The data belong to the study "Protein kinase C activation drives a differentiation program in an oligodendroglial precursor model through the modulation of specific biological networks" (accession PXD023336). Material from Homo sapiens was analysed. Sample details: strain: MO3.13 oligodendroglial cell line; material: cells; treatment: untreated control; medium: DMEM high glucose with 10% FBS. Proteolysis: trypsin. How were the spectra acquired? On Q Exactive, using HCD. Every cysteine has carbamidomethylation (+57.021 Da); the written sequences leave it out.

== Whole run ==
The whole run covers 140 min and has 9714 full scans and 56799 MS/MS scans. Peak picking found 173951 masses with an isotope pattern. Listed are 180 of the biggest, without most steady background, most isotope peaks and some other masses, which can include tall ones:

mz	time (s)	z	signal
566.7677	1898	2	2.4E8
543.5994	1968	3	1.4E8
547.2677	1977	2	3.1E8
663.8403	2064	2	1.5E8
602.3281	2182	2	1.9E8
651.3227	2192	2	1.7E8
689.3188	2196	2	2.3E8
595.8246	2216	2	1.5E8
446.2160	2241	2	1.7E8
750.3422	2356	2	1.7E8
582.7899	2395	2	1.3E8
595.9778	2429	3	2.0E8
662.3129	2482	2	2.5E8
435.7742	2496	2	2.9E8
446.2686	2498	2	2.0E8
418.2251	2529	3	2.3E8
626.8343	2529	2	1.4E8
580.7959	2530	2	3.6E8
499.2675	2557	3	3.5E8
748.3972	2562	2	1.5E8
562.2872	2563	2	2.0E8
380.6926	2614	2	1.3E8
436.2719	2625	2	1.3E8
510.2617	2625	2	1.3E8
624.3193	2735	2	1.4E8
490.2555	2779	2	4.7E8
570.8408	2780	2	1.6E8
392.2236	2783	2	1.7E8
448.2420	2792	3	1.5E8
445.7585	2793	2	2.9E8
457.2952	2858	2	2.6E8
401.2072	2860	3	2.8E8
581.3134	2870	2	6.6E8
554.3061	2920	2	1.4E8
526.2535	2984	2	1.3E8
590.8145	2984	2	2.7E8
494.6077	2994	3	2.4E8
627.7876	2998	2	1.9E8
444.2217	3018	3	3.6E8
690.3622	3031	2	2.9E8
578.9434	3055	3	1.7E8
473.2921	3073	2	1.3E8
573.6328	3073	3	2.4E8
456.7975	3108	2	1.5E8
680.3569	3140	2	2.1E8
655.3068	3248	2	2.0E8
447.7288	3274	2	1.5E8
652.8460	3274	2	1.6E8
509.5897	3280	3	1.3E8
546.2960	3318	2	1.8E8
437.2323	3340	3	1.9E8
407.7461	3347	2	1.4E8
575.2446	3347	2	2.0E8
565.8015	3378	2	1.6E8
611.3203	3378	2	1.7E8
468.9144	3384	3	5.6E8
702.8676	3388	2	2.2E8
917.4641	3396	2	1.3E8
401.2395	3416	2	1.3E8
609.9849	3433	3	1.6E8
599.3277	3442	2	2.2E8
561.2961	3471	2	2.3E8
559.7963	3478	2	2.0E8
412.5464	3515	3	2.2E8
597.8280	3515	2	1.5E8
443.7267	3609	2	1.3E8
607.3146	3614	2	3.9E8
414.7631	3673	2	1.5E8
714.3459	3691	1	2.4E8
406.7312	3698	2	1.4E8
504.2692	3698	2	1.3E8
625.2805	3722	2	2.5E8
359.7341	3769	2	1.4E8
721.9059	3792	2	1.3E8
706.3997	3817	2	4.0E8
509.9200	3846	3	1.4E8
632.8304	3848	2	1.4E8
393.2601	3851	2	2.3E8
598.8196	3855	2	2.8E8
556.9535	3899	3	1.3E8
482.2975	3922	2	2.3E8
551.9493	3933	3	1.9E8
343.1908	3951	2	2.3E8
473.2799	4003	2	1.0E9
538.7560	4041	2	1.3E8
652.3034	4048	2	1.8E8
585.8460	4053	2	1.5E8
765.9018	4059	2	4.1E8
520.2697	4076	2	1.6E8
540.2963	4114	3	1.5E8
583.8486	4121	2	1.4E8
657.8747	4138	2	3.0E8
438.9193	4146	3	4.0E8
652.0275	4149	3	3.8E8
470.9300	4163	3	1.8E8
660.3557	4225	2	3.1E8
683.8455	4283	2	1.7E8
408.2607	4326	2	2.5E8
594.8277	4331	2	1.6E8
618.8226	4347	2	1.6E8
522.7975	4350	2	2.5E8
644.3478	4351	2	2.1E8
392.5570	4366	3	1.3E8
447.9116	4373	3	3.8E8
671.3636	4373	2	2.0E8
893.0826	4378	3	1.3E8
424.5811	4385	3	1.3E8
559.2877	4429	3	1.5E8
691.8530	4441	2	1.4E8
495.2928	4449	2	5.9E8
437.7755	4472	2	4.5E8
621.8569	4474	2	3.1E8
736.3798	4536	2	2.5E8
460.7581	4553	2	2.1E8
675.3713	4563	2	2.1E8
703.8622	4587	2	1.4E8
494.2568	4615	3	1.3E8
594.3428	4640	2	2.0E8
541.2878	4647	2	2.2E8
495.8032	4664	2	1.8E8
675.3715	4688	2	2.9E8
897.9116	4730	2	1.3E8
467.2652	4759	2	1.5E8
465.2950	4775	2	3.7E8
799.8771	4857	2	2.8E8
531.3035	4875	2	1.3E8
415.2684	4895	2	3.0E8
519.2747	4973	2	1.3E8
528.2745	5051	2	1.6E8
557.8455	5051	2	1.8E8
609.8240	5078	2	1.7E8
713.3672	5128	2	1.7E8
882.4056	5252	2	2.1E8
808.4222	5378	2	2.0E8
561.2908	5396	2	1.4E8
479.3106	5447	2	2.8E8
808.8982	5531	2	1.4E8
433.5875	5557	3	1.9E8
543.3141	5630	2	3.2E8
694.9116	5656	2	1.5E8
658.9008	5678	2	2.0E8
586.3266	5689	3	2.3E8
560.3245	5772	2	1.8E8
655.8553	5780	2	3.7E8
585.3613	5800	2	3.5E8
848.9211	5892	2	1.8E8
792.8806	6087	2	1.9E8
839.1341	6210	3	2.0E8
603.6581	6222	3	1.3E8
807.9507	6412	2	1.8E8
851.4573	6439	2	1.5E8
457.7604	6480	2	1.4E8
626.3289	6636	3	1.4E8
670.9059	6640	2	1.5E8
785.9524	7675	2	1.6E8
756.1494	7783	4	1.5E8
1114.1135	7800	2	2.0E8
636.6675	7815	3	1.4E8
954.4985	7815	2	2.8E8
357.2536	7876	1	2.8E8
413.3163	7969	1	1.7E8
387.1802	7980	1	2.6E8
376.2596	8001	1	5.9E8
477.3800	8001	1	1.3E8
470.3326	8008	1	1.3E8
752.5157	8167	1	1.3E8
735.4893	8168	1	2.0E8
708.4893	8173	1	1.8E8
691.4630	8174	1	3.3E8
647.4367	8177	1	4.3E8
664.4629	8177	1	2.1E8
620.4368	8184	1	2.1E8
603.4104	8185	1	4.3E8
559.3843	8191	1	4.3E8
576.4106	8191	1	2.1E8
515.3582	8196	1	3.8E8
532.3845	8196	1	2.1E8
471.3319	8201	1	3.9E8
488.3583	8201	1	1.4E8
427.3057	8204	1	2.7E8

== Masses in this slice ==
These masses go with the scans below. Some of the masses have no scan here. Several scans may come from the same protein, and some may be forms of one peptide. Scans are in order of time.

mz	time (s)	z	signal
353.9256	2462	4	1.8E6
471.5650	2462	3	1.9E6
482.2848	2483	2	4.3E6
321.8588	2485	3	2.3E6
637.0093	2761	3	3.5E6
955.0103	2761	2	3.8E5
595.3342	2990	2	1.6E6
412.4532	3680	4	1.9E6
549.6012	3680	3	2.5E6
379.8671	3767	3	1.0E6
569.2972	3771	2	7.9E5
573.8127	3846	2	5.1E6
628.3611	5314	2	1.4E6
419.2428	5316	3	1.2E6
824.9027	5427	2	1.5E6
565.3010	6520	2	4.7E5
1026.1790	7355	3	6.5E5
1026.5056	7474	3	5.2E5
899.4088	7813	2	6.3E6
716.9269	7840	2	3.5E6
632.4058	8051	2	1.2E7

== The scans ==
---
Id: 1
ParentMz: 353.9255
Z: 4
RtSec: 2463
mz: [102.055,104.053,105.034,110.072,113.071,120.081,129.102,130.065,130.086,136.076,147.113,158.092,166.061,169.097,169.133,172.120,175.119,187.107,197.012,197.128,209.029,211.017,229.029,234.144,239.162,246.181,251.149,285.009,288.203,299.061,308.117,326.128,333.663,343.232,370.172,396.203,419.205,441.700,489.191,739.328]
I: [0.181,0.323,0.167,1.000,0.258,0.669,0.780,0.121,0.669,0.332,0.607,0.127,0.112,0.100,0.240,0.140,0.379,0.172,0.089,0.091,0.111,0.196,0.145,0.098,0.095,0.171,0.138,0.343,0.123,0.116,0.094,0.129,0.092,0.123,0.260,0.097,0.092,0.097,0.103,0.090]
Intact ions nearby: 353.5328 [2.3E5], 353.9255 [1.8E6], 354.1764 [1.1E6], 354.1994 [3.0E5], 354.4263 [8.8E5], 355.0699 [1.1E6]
Peptide call: GMHYLHMEAPVK, probability 0.99
Protein: Mitogen-activated protein kinase kinase kinase 20 (MAP3K20, Q9NYL2)
Labelled peaks:
* 110.072 = immonium H
* 129.102 = y1-H2O+
* 130.086 = y1-NH3+
* 147.113 = y1+
* 136.076 = immonium Y
* 104.053 = immonium M
* 370.172 = b6++
* 169.133 = int PV-CO
* 102.055 = immonium E
* 246.181 = y2+
* 172.120 = y3++
* 251.149 = int LH
* 326.128 = b3+
* 343.232 = y3+
* 489.191 = b4+
* 169.097 = int AP
* 308.117 = b3-H2O+
* 197.128 = int PV
* 739.328 = b6+

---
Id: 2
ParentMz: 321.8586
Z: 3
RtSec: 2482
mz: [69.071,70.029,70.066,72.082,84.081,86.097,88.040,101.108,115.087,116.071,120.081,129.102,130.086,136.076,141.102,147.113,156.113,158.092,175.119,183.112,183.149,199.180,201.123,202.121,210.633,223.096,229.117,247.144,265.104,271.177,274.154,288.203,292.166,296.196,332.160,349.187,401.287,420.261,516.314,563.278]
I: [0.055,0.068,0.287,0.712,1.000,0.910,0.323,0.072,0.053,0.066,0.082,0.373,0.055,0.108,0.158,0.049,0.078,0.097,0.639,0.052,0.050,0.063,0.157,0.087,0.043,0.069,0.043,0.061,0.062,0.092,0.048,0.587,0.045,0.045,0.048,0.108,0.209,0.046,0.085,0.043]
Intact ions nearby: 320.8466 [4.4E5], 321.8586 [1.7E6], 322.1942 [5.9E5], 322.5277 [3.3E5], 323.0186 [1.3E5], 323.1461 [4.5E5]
Peptide call: KYGVDLIR, probability 0.99
Protein: WD repeat-containing protein 82 (WDR82, Q6UXN9)
Labelled peaks:
* 84.081 = immonium K-NH3
* 86.097 = immonium L/I
* 72.082 = immonium V
* 175.119 = y1+
* 288.203 = y2+
* 88.040 = immonium D
* 401.287 = y3+
* 201.123 = int DL-CO
* 136.076 = immonium Y
* 349.187 = b3+
* 158.092 = y1-NH3+
* 271.177 = y2-NH3+
* 516.314 = y4+
* 101.108 = a1+
* 274.154 = b2-H2O+
* 332.160 = b3-NH3+
* 292.166 = b2+
* 229.117 = int DL
* 563.278 = b5+

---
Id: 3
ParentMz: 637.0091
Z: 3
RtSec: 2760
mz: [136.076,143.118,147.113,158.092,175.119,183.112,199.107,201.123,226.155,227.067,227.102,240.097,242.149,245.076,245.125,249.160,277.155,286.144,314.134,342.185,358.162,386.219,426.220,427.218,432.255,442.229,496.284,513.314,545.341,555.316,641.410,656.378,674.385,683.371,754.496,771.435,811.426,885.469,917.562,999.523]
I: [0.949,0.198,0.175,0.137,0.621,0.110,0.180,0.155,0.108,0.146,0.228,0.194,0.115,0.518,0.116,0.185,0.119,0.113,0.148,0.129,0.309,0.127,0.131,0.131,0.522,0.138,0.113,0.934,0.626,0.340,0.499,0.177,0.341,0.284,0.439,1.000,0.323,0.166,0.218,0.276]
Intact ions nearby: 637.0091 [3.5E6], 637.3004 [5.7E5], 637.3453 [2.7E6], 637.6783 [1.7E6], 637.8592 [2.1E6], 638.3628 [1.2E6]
Peptide call: KPSEIQQVNNPELGLSR, probability 0.99
Protein: Palladin (PALLD, Q8WX93)
Labelled peaks:
* 771.435 = y7+
* 545.341 = y5+
* 175.119 = y1+
* 432.255 = y4+
* 674.385 = y6+
* 555.316 = b5+
* 811.426 = b7+
* 683.371 = b6+
* 999.523 = y9+
* 227.102 = int PE
* 199.107 = int PE-CO
* 656.378 = y6-H2O+
* 885.469 = y8+
* 201.123 = int LS
* 314.134 = int PSE
* 442.229 = b4+
* 158.092 = y1-NH3+
* 427.218 = int PSEI
* 342.185 = b6++
* 386.219 = y7++
* 245.125 = y2-NH3+
* 242.149 = int IQ
* 183.112 = int LS-H2O
* 226.155 = b2+
Looks chimeric with: EDLYLKPIQR, 2+, precursor 637.86. Ions: b2+ 245.076, b3+ 358.162, y4+ 513.314, y5+ 641.410, y6+ 754.496

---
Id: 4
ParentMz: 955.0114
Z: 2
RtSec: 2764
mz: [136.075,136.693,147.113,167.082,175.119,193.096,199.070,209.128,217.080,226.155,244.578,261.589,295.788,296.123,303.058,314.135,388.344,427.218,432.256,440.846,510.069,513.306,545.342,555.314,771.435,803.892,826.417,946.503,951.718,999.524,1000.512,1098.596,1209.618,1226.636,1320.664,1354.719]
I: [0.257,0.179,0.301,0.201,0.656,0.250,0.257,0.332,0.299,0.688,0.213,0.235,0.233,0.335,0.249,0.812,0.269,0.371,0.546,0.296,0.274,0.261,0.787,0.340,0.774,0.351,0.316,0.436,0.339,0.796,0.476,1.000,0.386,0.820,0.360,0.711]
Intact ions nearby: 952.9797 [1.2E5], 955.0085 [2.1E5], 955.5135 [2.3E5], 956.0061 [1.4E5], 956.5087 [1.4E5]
Same neutral mass as scan 3, at another charge and at about the same time. Recurring here: that scan's b2+, b5+, y1+, y4+, y5+, y7+ and y9+.
Peptide call: KPSEIQQVNNPELGLSR, probability 0.99
Protein: Palladin (PALLD, Q8WX93)
Labelled peaks:
* 1098.596 = y10+
* 1226.636 = y11+
* 314.135 = int PSE
* 999.524 = y9+
* 545.342 = y5+
* 771.435 = y7+
* 1354.719 = y12+
* 226.155 = b2+
* 175.119 = y1+
* 432.256 = y4+
* 946.503 = precursor-NH3++
* 1209.618 = y11-NH3+
* 427.218 = int PSEI
* 555.314 = b5+
* 296.123 = int PSE-H2O
* 209.128 = b2-NH3+
* 217.080 = int SE
* 199.070 = int SE-H2O

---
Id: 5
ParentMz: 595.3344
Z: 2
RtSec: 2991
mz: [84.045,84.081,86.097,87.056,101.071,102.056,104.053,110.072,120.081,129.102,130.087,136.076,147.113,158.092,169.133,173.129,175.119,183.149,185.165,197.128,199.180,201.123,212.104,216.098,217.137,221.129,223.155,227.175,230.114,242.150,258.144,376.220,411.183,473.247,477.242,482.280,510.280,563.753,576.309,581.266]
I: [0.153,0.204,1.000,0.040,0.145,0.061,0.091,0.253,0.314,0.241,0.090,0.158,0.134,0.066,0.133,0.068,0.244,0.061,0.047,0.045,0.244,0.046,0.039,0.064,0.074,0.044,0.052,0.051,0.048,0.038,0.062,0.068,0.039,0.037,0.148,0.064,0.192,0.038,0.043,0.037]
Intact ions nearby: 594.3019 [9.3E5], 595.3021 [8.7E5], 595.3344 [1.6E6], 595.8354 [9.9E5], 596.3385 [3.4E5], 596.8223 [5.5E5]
Peptide call: LLQTMNLTQK, probability 0.90
Protein: WASH complex subunit 4 (WASHC4, Q2M389)
Labelled peaks:
* 86.097 = immonium L/I
* 199.180 = a2+
* 129.102 = y1-H2O+
* 84.081 = immonium K-NH3
* 84.045 = immonium Q-NH3
* 101.071 = immonium Q
* 147.113 = y1+
* 104.053 = immonium M
* 130.087 = y1-NH3+
* 376.220 = y3+
* 258.144 = y2-NH3+
* 227.175 = b2+
* 87.056 = immonium N
* 473.247 = y8-H2O++

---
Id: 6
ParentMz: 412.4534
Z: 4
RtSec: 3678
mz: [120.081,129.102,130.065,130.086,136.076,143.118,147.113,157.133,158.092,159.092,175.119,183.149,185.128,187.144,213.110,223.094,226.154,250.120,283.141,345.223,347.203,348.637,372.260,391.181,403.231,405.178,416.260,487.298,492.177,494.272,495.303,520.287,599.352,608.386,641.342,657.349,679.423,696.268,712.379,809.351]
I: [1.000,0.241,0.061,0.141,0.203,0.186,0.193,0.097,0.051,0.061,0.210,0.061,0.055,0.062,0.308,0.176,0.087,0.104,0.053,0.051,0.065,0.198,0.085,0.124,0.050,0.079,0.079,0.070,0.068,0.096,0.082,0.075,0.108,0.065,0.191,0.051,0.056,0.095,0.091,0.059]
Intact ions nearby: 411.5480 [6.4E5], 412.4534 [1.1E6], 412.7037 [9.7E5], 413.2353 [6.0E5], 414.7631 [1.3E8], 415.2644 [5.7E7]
Peptide call: CHGHFGLFPANYVK, probability 0.90
Protein: Hematopoietic lineage cell-specific protein (HCLS1, P14317)
Labelled peaks:
* 120.081 = immonium F
* 129.102 = y1-H2O+
* 136.076 = immonium Y
* 348.637 = b6++
* 147.113 = y1+
* 130.086 = y1-NH3+
* 696.268 = b6+
* 405.178 = b7++
* 492.177 = b4+
* 809.351 = b7+
* 283.141 = int PAN

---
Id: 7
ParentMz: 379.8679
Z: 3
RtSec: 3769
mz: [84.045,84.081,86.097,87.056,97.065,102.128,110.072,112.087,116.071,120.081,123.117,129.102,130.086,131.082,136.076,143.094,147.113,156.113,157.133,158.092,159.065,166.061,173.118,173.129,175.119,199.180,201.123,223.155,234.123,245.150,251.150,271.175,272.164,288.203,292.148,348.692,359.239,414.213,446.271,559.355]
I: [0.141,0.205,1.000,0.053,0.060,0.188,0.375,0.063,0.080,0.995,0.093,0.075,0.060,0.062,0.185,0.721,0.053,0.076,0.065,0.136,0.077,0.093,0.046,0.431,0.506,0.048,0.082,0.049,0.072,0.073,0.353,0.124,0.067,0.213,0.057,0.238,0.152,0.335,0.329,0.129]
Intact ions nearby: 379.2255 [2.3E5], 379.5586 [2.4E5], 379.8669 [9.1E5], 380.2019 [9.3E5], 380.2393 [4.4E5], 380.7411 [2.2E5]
Peptide call: LHYMFSALR, probability 0.99
Protein: WASH complex subunit 4 (WASHC4, Q2M389)
Labelled peaks:
* 86.097 = immonium L/I
* 120.081 = immonium F
* 175.119 = y1+
* 110.072 = immonium H
* 251.150 = b2+
* 414.213 = b3+
* 446.271 = y4+
* 288.203 = y2+
* 136.076 = immonium Y
* 359.239 = y3+
* 158.092 = y1-NH3+
* 271.175 = y2-NH3+
* 112.087 = immonium R-NH3
* 223.155 = a2+

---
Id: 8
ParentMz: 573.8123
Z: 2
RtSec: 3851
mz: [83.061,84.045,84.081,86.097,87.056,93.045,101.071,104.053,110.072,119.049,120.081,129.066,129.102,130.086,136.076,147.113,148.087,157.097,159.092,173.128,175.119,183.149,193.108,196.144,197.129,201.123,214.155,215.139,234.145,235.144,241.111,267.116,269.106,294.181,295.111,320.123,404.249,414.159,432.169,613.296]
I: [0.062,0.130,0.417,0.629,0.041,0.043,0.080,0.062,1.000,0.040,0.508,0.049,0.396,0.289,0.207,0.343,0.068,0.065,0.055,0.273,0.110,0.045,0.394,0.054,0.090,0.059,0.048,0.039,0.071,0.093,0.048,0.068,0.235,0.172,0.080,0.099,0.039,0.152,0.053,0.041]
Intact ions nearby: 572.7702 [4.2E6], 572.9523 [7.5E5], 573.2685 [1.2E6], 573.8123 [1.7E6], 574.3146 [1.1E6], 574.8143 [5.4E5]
Peptide call: QLQEMLGLSK, probability 0.90
Protein: Protein transport protein Sec23A (SEC23A, Q15436)
Labelled peaks:
* 86.097 = immonium L/I
* 84.081 = immonium K-NH3
* 129.102 = y1-H2O+
* 147.113 = y1+
* 130.086 = y1-NH3+
* 84.045 = immonium E-H2O
* 101.071 = a1+
* 234.145 = y2+
* 104.053 = immonium M
* 214.155 = a2+
* 404.249 = y4+

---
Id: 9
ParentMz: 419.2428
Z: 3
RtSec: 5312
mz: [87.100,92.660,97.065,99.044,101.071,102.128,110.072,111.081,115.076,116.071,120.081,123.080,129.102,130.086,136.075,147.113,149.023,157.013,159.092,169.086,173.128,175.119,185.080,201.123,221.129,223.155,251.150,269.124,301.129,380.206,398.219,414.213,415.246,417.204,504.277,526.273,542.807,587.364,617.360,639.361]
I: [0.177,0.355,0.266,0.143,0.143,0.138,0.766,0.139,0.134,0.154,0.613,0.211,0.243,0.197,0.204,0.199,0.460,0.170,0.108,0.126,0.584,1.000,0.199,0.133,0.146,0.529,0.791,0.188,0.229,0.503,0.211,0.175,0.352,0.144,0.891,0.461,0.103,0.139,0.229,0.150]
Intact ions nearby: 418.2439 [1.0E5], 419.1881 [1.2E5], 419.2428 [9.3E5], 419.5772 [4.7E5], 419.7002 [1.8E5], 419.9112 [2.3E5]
Peptide call: HLFQLLSIER, probability 0.99
Protein: Golgi-specific brefeldin A-resistance guanine nucleotide exchange factor 1 (GBF1, Q92538)
Labelled peaks:
* 175.119 = y1+
* 504.277 = y4+
* 251.150 = b2+
* 110.072 = immonium H
* 120.081 = immonium F
* 173.128 = int LS-CO
* 223.155 = a2+
* 380.206 = b3-H2O+
* 526.273 = b4+
* 617.360 = y5+
* 398.219 = b3+
* 639.361 = b5+
* 101.071 = immonium Q
* 201.123 = int LS

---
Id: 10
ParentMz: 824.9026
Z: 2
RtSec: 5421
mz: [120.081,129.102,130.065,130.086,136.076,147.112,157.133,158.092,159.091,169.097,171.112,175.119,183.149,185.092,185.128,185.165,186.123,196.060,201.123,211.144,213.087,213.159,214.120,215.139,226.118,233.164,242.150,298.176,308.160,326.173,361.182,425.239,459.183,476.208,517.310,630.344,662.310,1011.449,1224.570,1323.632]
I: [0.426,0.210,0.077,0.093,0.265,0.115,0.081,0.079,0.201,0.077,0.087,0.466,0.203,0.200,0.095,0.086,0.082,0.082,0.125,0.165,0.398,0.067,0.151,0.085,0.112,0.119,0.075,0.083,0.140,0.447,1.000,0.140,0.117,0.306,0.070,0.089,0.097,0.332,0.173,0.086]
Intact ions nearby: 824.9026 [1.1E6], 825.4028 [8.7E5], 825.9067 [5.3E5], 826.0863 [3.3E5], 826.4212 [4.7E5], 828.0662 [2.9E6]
Peptide call: DPIVNVWYSVN[Deamidated]GER, probability 0.99
Protein: Eukaryotic translation initiation factor 3 subunit I (EIF3I, Q13347)
Labelled peaks:
* 361.182 = y3+
* 175.119 = y1+
* 326.173 = b3+
* 213.087 = b2+
* 1011.449 = y8+
* 476.208 = y4+
* 136.076 = immonium Y
* 183.149 = int PI-CO
* 159.091 = immonium W
* 185.092 = a2+
* 1224.570 = y10+
* 211.144 = int PI
* 214.120 = int VN
* 308.160 = b3-H2O+
* 425.239 = b4+
* 459.183 = y4-NH3+
* 662.310 = y6+
* 185.165 = int IV-CO
* 1323.632 = y11+
* 298.176 = a3+
* 186.123 = int VN-CO
* 158.092 = y1-NH3+
* 213.159 = int IV

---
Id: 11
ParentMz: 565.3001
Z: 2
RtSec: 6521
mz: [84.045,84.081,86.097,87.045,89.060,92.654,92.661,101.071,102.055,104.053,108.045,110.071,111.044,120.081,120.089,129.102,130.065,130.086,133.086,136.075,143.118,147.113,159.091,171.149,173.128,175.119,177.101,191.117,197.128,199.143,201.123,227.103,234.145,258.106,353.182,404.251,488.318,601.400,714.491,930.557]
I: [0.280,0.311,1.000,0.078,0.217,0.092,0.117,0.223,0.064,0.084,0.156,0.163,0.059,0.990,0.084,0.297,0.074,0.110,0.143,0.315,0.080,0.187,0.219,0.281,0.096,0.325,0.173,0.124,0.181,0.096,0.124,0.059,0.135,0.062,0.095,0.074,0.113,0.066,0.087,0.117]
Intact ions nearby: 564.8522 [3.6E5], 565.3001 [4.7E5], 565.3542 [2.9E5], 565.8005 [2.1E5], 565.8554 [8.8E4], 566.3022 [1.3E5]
Relative to scan 8, the neutral mass is about 17.02 Da lighter. Shared peaks include scan 8's y1+, y2+ and y4+.
Peptide call: [Gln->pyro-Glu]-QLQEMLGLSK, probability 0.90
Protein: Protein transport protein Sec23A (SEC23A, Q15436)
Labelled peaks:
* 86.097 = immonium L/I
* 84.081 = immonium K-NH3
* 129.102 = y1-H2O+
* 84.045 = a1+
* 101.071 = immonium Q
* 147.113 = y1+
* 197.128 = a2+
* 234.145 = y2+
* 130.086 = y1-NH3+
* 353.182 = b3+
* 104.053 = immonium M
* 404.251 = y4+
* 102.055 = immonium E
Looks chimeric with: VVTDLISLIR, 2+, precursor 564.85. Ions: y1+ 175.119, b2+ 199.143, y4+ 488.318, y5+ 601.400, y6+ 714.491, y8+ 930.557

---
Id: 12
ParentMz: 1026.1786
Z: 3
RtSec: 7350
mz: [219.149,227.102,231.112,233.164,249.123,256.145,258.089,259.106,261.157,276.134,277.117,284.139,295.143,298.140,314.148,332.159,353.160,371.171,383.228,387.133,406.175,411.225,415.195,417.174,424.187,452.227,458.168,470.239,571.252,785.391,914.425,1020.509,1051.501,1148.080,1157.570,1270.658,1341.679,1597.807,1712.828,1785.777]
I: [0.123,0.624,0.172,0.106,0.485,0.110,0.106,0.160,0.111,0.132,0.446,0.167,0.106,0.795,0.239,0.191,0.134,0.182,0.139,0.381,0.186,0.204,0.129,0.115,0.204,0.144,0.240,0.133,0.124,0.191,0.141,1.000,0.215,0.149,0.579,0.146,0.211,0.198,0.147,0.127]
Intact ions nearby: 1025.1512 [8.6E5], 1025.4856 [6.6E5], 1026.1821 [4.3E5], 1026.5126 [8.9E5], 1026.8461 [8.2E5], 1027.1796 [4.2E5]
Peptide call: EFFVTSAPWSVIDQQAIHPELNGATYR, probability 0.90
Protein: C-terminal-binding protein 2 (CTBP2, P56545)
Labelled peaks:
* 1020.509 = y9+
* 227.102 = int PE
* 1157.570 = y10+
* 249.123 = a2+
* 277.117 = b2+
* 1341.679 = y12+
* 424.187 = b3+
* 1597.807 = y14+
* 406.175 = b3-H2O+
* 371.171 = int PWS
* 284.139 = int PW
* 259.106 = b2-H2O+
* 1148.080 = y20++
* 1712.828 = y15+
* 1270.658 = y11+
* 353.160 = int PWS-H2O
* 470.239 = int PWSV
* 256.145 = int PW-CO
* 295.143 = int FF

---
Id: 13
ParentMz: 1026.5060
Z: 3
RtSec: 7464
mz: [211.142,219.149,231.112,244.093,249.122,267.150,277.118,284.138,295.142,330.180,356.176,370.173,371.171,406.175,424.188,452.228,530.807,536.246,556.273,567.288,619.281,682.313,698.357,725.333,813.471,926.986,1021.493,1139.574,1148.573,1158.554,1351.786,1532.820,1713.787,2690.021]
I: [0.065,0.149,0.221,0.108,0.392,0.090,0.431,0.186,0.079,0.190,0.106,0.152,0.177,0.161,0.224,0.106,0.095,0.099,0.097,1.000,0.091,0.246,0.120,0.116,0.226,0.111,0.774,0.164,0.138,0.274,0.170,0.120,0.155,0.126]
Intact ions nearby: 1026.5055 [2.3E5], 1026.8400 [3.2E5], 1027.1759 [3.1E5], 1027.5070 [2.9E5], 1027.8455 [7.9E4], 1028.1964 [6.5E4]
Compared with scan 12, the neutral mass is about 0.98 Da heavier. Recurring here: scan 12's b2+ and b3+. Shifted by that mass, divided by the ion's charge: that scan's y9+ to 1021.493, y10+ to 1158.554, y20++ to 1148.573.
Peptide call: EFFVTSAPWSVIDQQAIHPELN[Deamidated]GATYR, probability 0.90
Protein: C-terminal-binding protein 2 (CTBP2, P56545)
Labelled peaks:
* 567.288 = y5+
* 1021.493 = y9+
* 277.118 = b2+
* 249.122 = a2+
* 1158.554 = y10+
* 682.313 = y6+
* 424.188 = b3+
* 284.138 = int PW
* 371.171 = int PWS
* 1139.574 = y20-H2O++
* 406.175 = b3-H2O+
* 1148.573 = y20++
* 244.093 = int DQ
* 267.150 = int FF-CO
* 295.142 = int FF

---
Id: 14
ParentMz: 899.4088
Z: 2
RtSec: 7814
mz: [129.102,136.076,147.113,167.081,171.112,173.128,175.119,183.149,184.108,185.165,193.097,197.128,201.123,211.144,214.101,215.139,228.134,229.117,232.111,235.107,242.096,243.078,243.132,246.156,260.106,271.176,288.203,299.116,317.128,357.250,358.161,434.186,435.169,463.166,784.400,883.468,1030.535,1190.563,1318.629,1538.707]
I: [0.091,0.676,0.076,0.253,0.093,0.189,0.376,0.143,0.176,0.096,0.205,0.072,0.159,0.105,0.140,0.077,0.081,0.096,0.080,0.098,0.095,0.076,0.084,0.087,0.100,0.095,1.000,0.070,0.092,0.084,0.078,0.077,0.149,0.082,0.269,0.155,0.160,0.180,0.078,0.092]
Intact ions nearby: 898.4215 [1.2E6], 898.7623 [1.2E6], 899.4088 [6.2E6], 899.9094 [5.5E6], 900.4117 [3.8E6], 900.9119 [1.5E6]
Peptide call: QMGYQCFVSFFDLR, probability 0.99
Protein: Eukaryotic translation initiation factor 3 subunit I (EIF3I, Q13347)
Labelled peaks:
* 288.203 = y2+
* 136.076 = immonium Y
* 175.119 = y1+
* 784.400 = y6+
* 1190.563 = y9+
* 1030.535 = y8+
* 201.123 = int DL-CO
* 883.468 = y7+
* 260.106 = b2+
* 235.107 = int SF
* 229.117 = int DL
* 271.176 = y2-NH3+
* 242.096 = b2-H2O+
* 317.128 = b3+
* 1538.707 = y12+
* 463.166 = b4-NH3+
* 232.111 = a2+
* 1318.629 = y10+
* 243.078 = b2-NH3+
* 299.116 = b3-H2O+

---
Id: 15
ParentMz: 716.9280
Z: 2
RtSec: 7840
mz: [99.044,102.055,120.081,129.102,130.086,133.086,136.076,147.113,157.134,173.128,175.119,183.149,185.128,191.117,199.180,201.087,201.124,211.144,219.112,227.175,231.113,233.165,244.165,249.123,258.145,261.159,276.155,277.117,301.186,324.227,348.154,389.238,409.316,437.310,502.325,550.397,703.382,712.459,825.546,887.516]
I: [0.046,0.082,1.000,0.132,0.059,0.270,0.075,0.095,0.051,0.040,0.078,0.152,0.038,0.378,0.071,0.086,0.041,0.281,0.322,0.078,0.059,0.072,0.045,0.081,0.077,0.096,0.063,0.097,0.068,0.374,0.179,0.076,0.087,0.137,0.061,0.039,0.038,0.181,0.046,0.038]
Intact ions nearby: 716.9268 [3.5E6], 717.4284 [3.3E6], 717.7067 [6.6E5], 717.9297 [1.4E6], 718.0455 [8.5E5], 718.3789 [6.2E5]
Peptide call: FAEFLLPLLIEK, probability 0.99
Protein: MMS19 nucleotide excision repair protein homolog (MMS19, Q96T76)
Labelled peaks:
* 120.081 = immonium F
* 191.117 = a2+
* 324.227 = int LLP
* 219.112 = b2+
* 211.144 = int LP
* 712.459 = y6+
* 348.154 = b3+
* 183.149 = int LP-CO
* 437.310 = int LLPL
* 129.102 = y1-H2O+
* 277.117 = int EF
* 261.159 = int FL
* 147.113 = y1+
* 201.087 = int AE
* 102.055 = immonium E
* 249.123 = int EF-CO
* 227.175 = int LL
* 258.145 = y2-H2O+
* 389.238 = y3+
* 233.165 = int FL-CO
* 199.180 = int LL-CO
* 276.155 = y2+
* 502.325 = y4+
* 130.086 = y1-NH3+
* 825.546 = y7+
* 703.382 = b6-H2O+

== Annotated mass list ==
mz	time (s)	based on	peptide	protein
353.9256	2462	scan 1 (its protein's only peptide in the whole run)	GMHYLHMEAPVK	MAP3K20 (rests on one peptide)
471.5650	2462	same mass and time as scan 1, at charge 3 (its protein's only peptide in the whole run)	GMHYLHMEAPVK	MAP3K20 (rests on one peptide)
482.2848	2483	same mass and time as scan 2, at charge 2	KYGVDLIR	WDR82
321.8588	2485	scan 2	KYGVDLIR	WDR82
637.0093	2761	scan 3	KPSEIQQVNNPELGLSR	PALLD
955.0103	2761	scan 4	KPSEIQQVNNPELGLSR	PALLD
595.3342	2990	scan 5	LLQTMNLTQK	WASHC4
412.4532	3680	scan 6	CHGHFGLFPANYVK	HCLS1
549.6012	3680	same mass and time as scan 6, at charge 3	CHGHFGLFPANYVK	HCLS1
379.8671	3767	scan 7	LHYMFSALR	WASHC4
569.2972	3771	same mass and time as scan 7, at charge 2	LHYMFSALR	WASHC4
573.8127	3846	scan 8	QLQEMLGLSK	SEC23A
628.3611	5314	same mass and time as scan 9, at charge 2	HLFQLLSIER	GBF1
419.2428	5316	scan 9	HLFQLLSIER	GBF1
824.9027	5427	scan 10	DPIVNVWYSVN[Deamidated]GER	EIF3I
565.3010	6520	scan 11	[Gln->pyro-Glu]-QLQEMLGLSK	SEC23A
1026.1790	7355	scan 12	EFFVTSAPWSVIDQQAIHPELNGATYR	CTBP2
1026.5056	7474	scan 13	EFFVTSAPWSVIDQQAIHPELN[Deamidated]GATYR	CTBP2
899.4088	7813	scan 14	QMGYQCFVSFFDLR	EIF3I
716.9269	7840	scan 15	FAEFLLPLLIEK	MMS19
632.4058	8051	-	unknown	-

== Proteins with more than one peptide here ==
- Scans 5 and 7: 2 peptides of WASH complex subunit 4 (WASHC4, Q2M389). These scans cover residues 630-638 and 1102-1111 of its 1173 residues.
- Scans 10 and 14: 2 peptides of Eukaryotic translation initiation factor 3 subunit I (EIF3I, Q13347). These scans cover residues 31-44 and 115-128 of its 325 residues.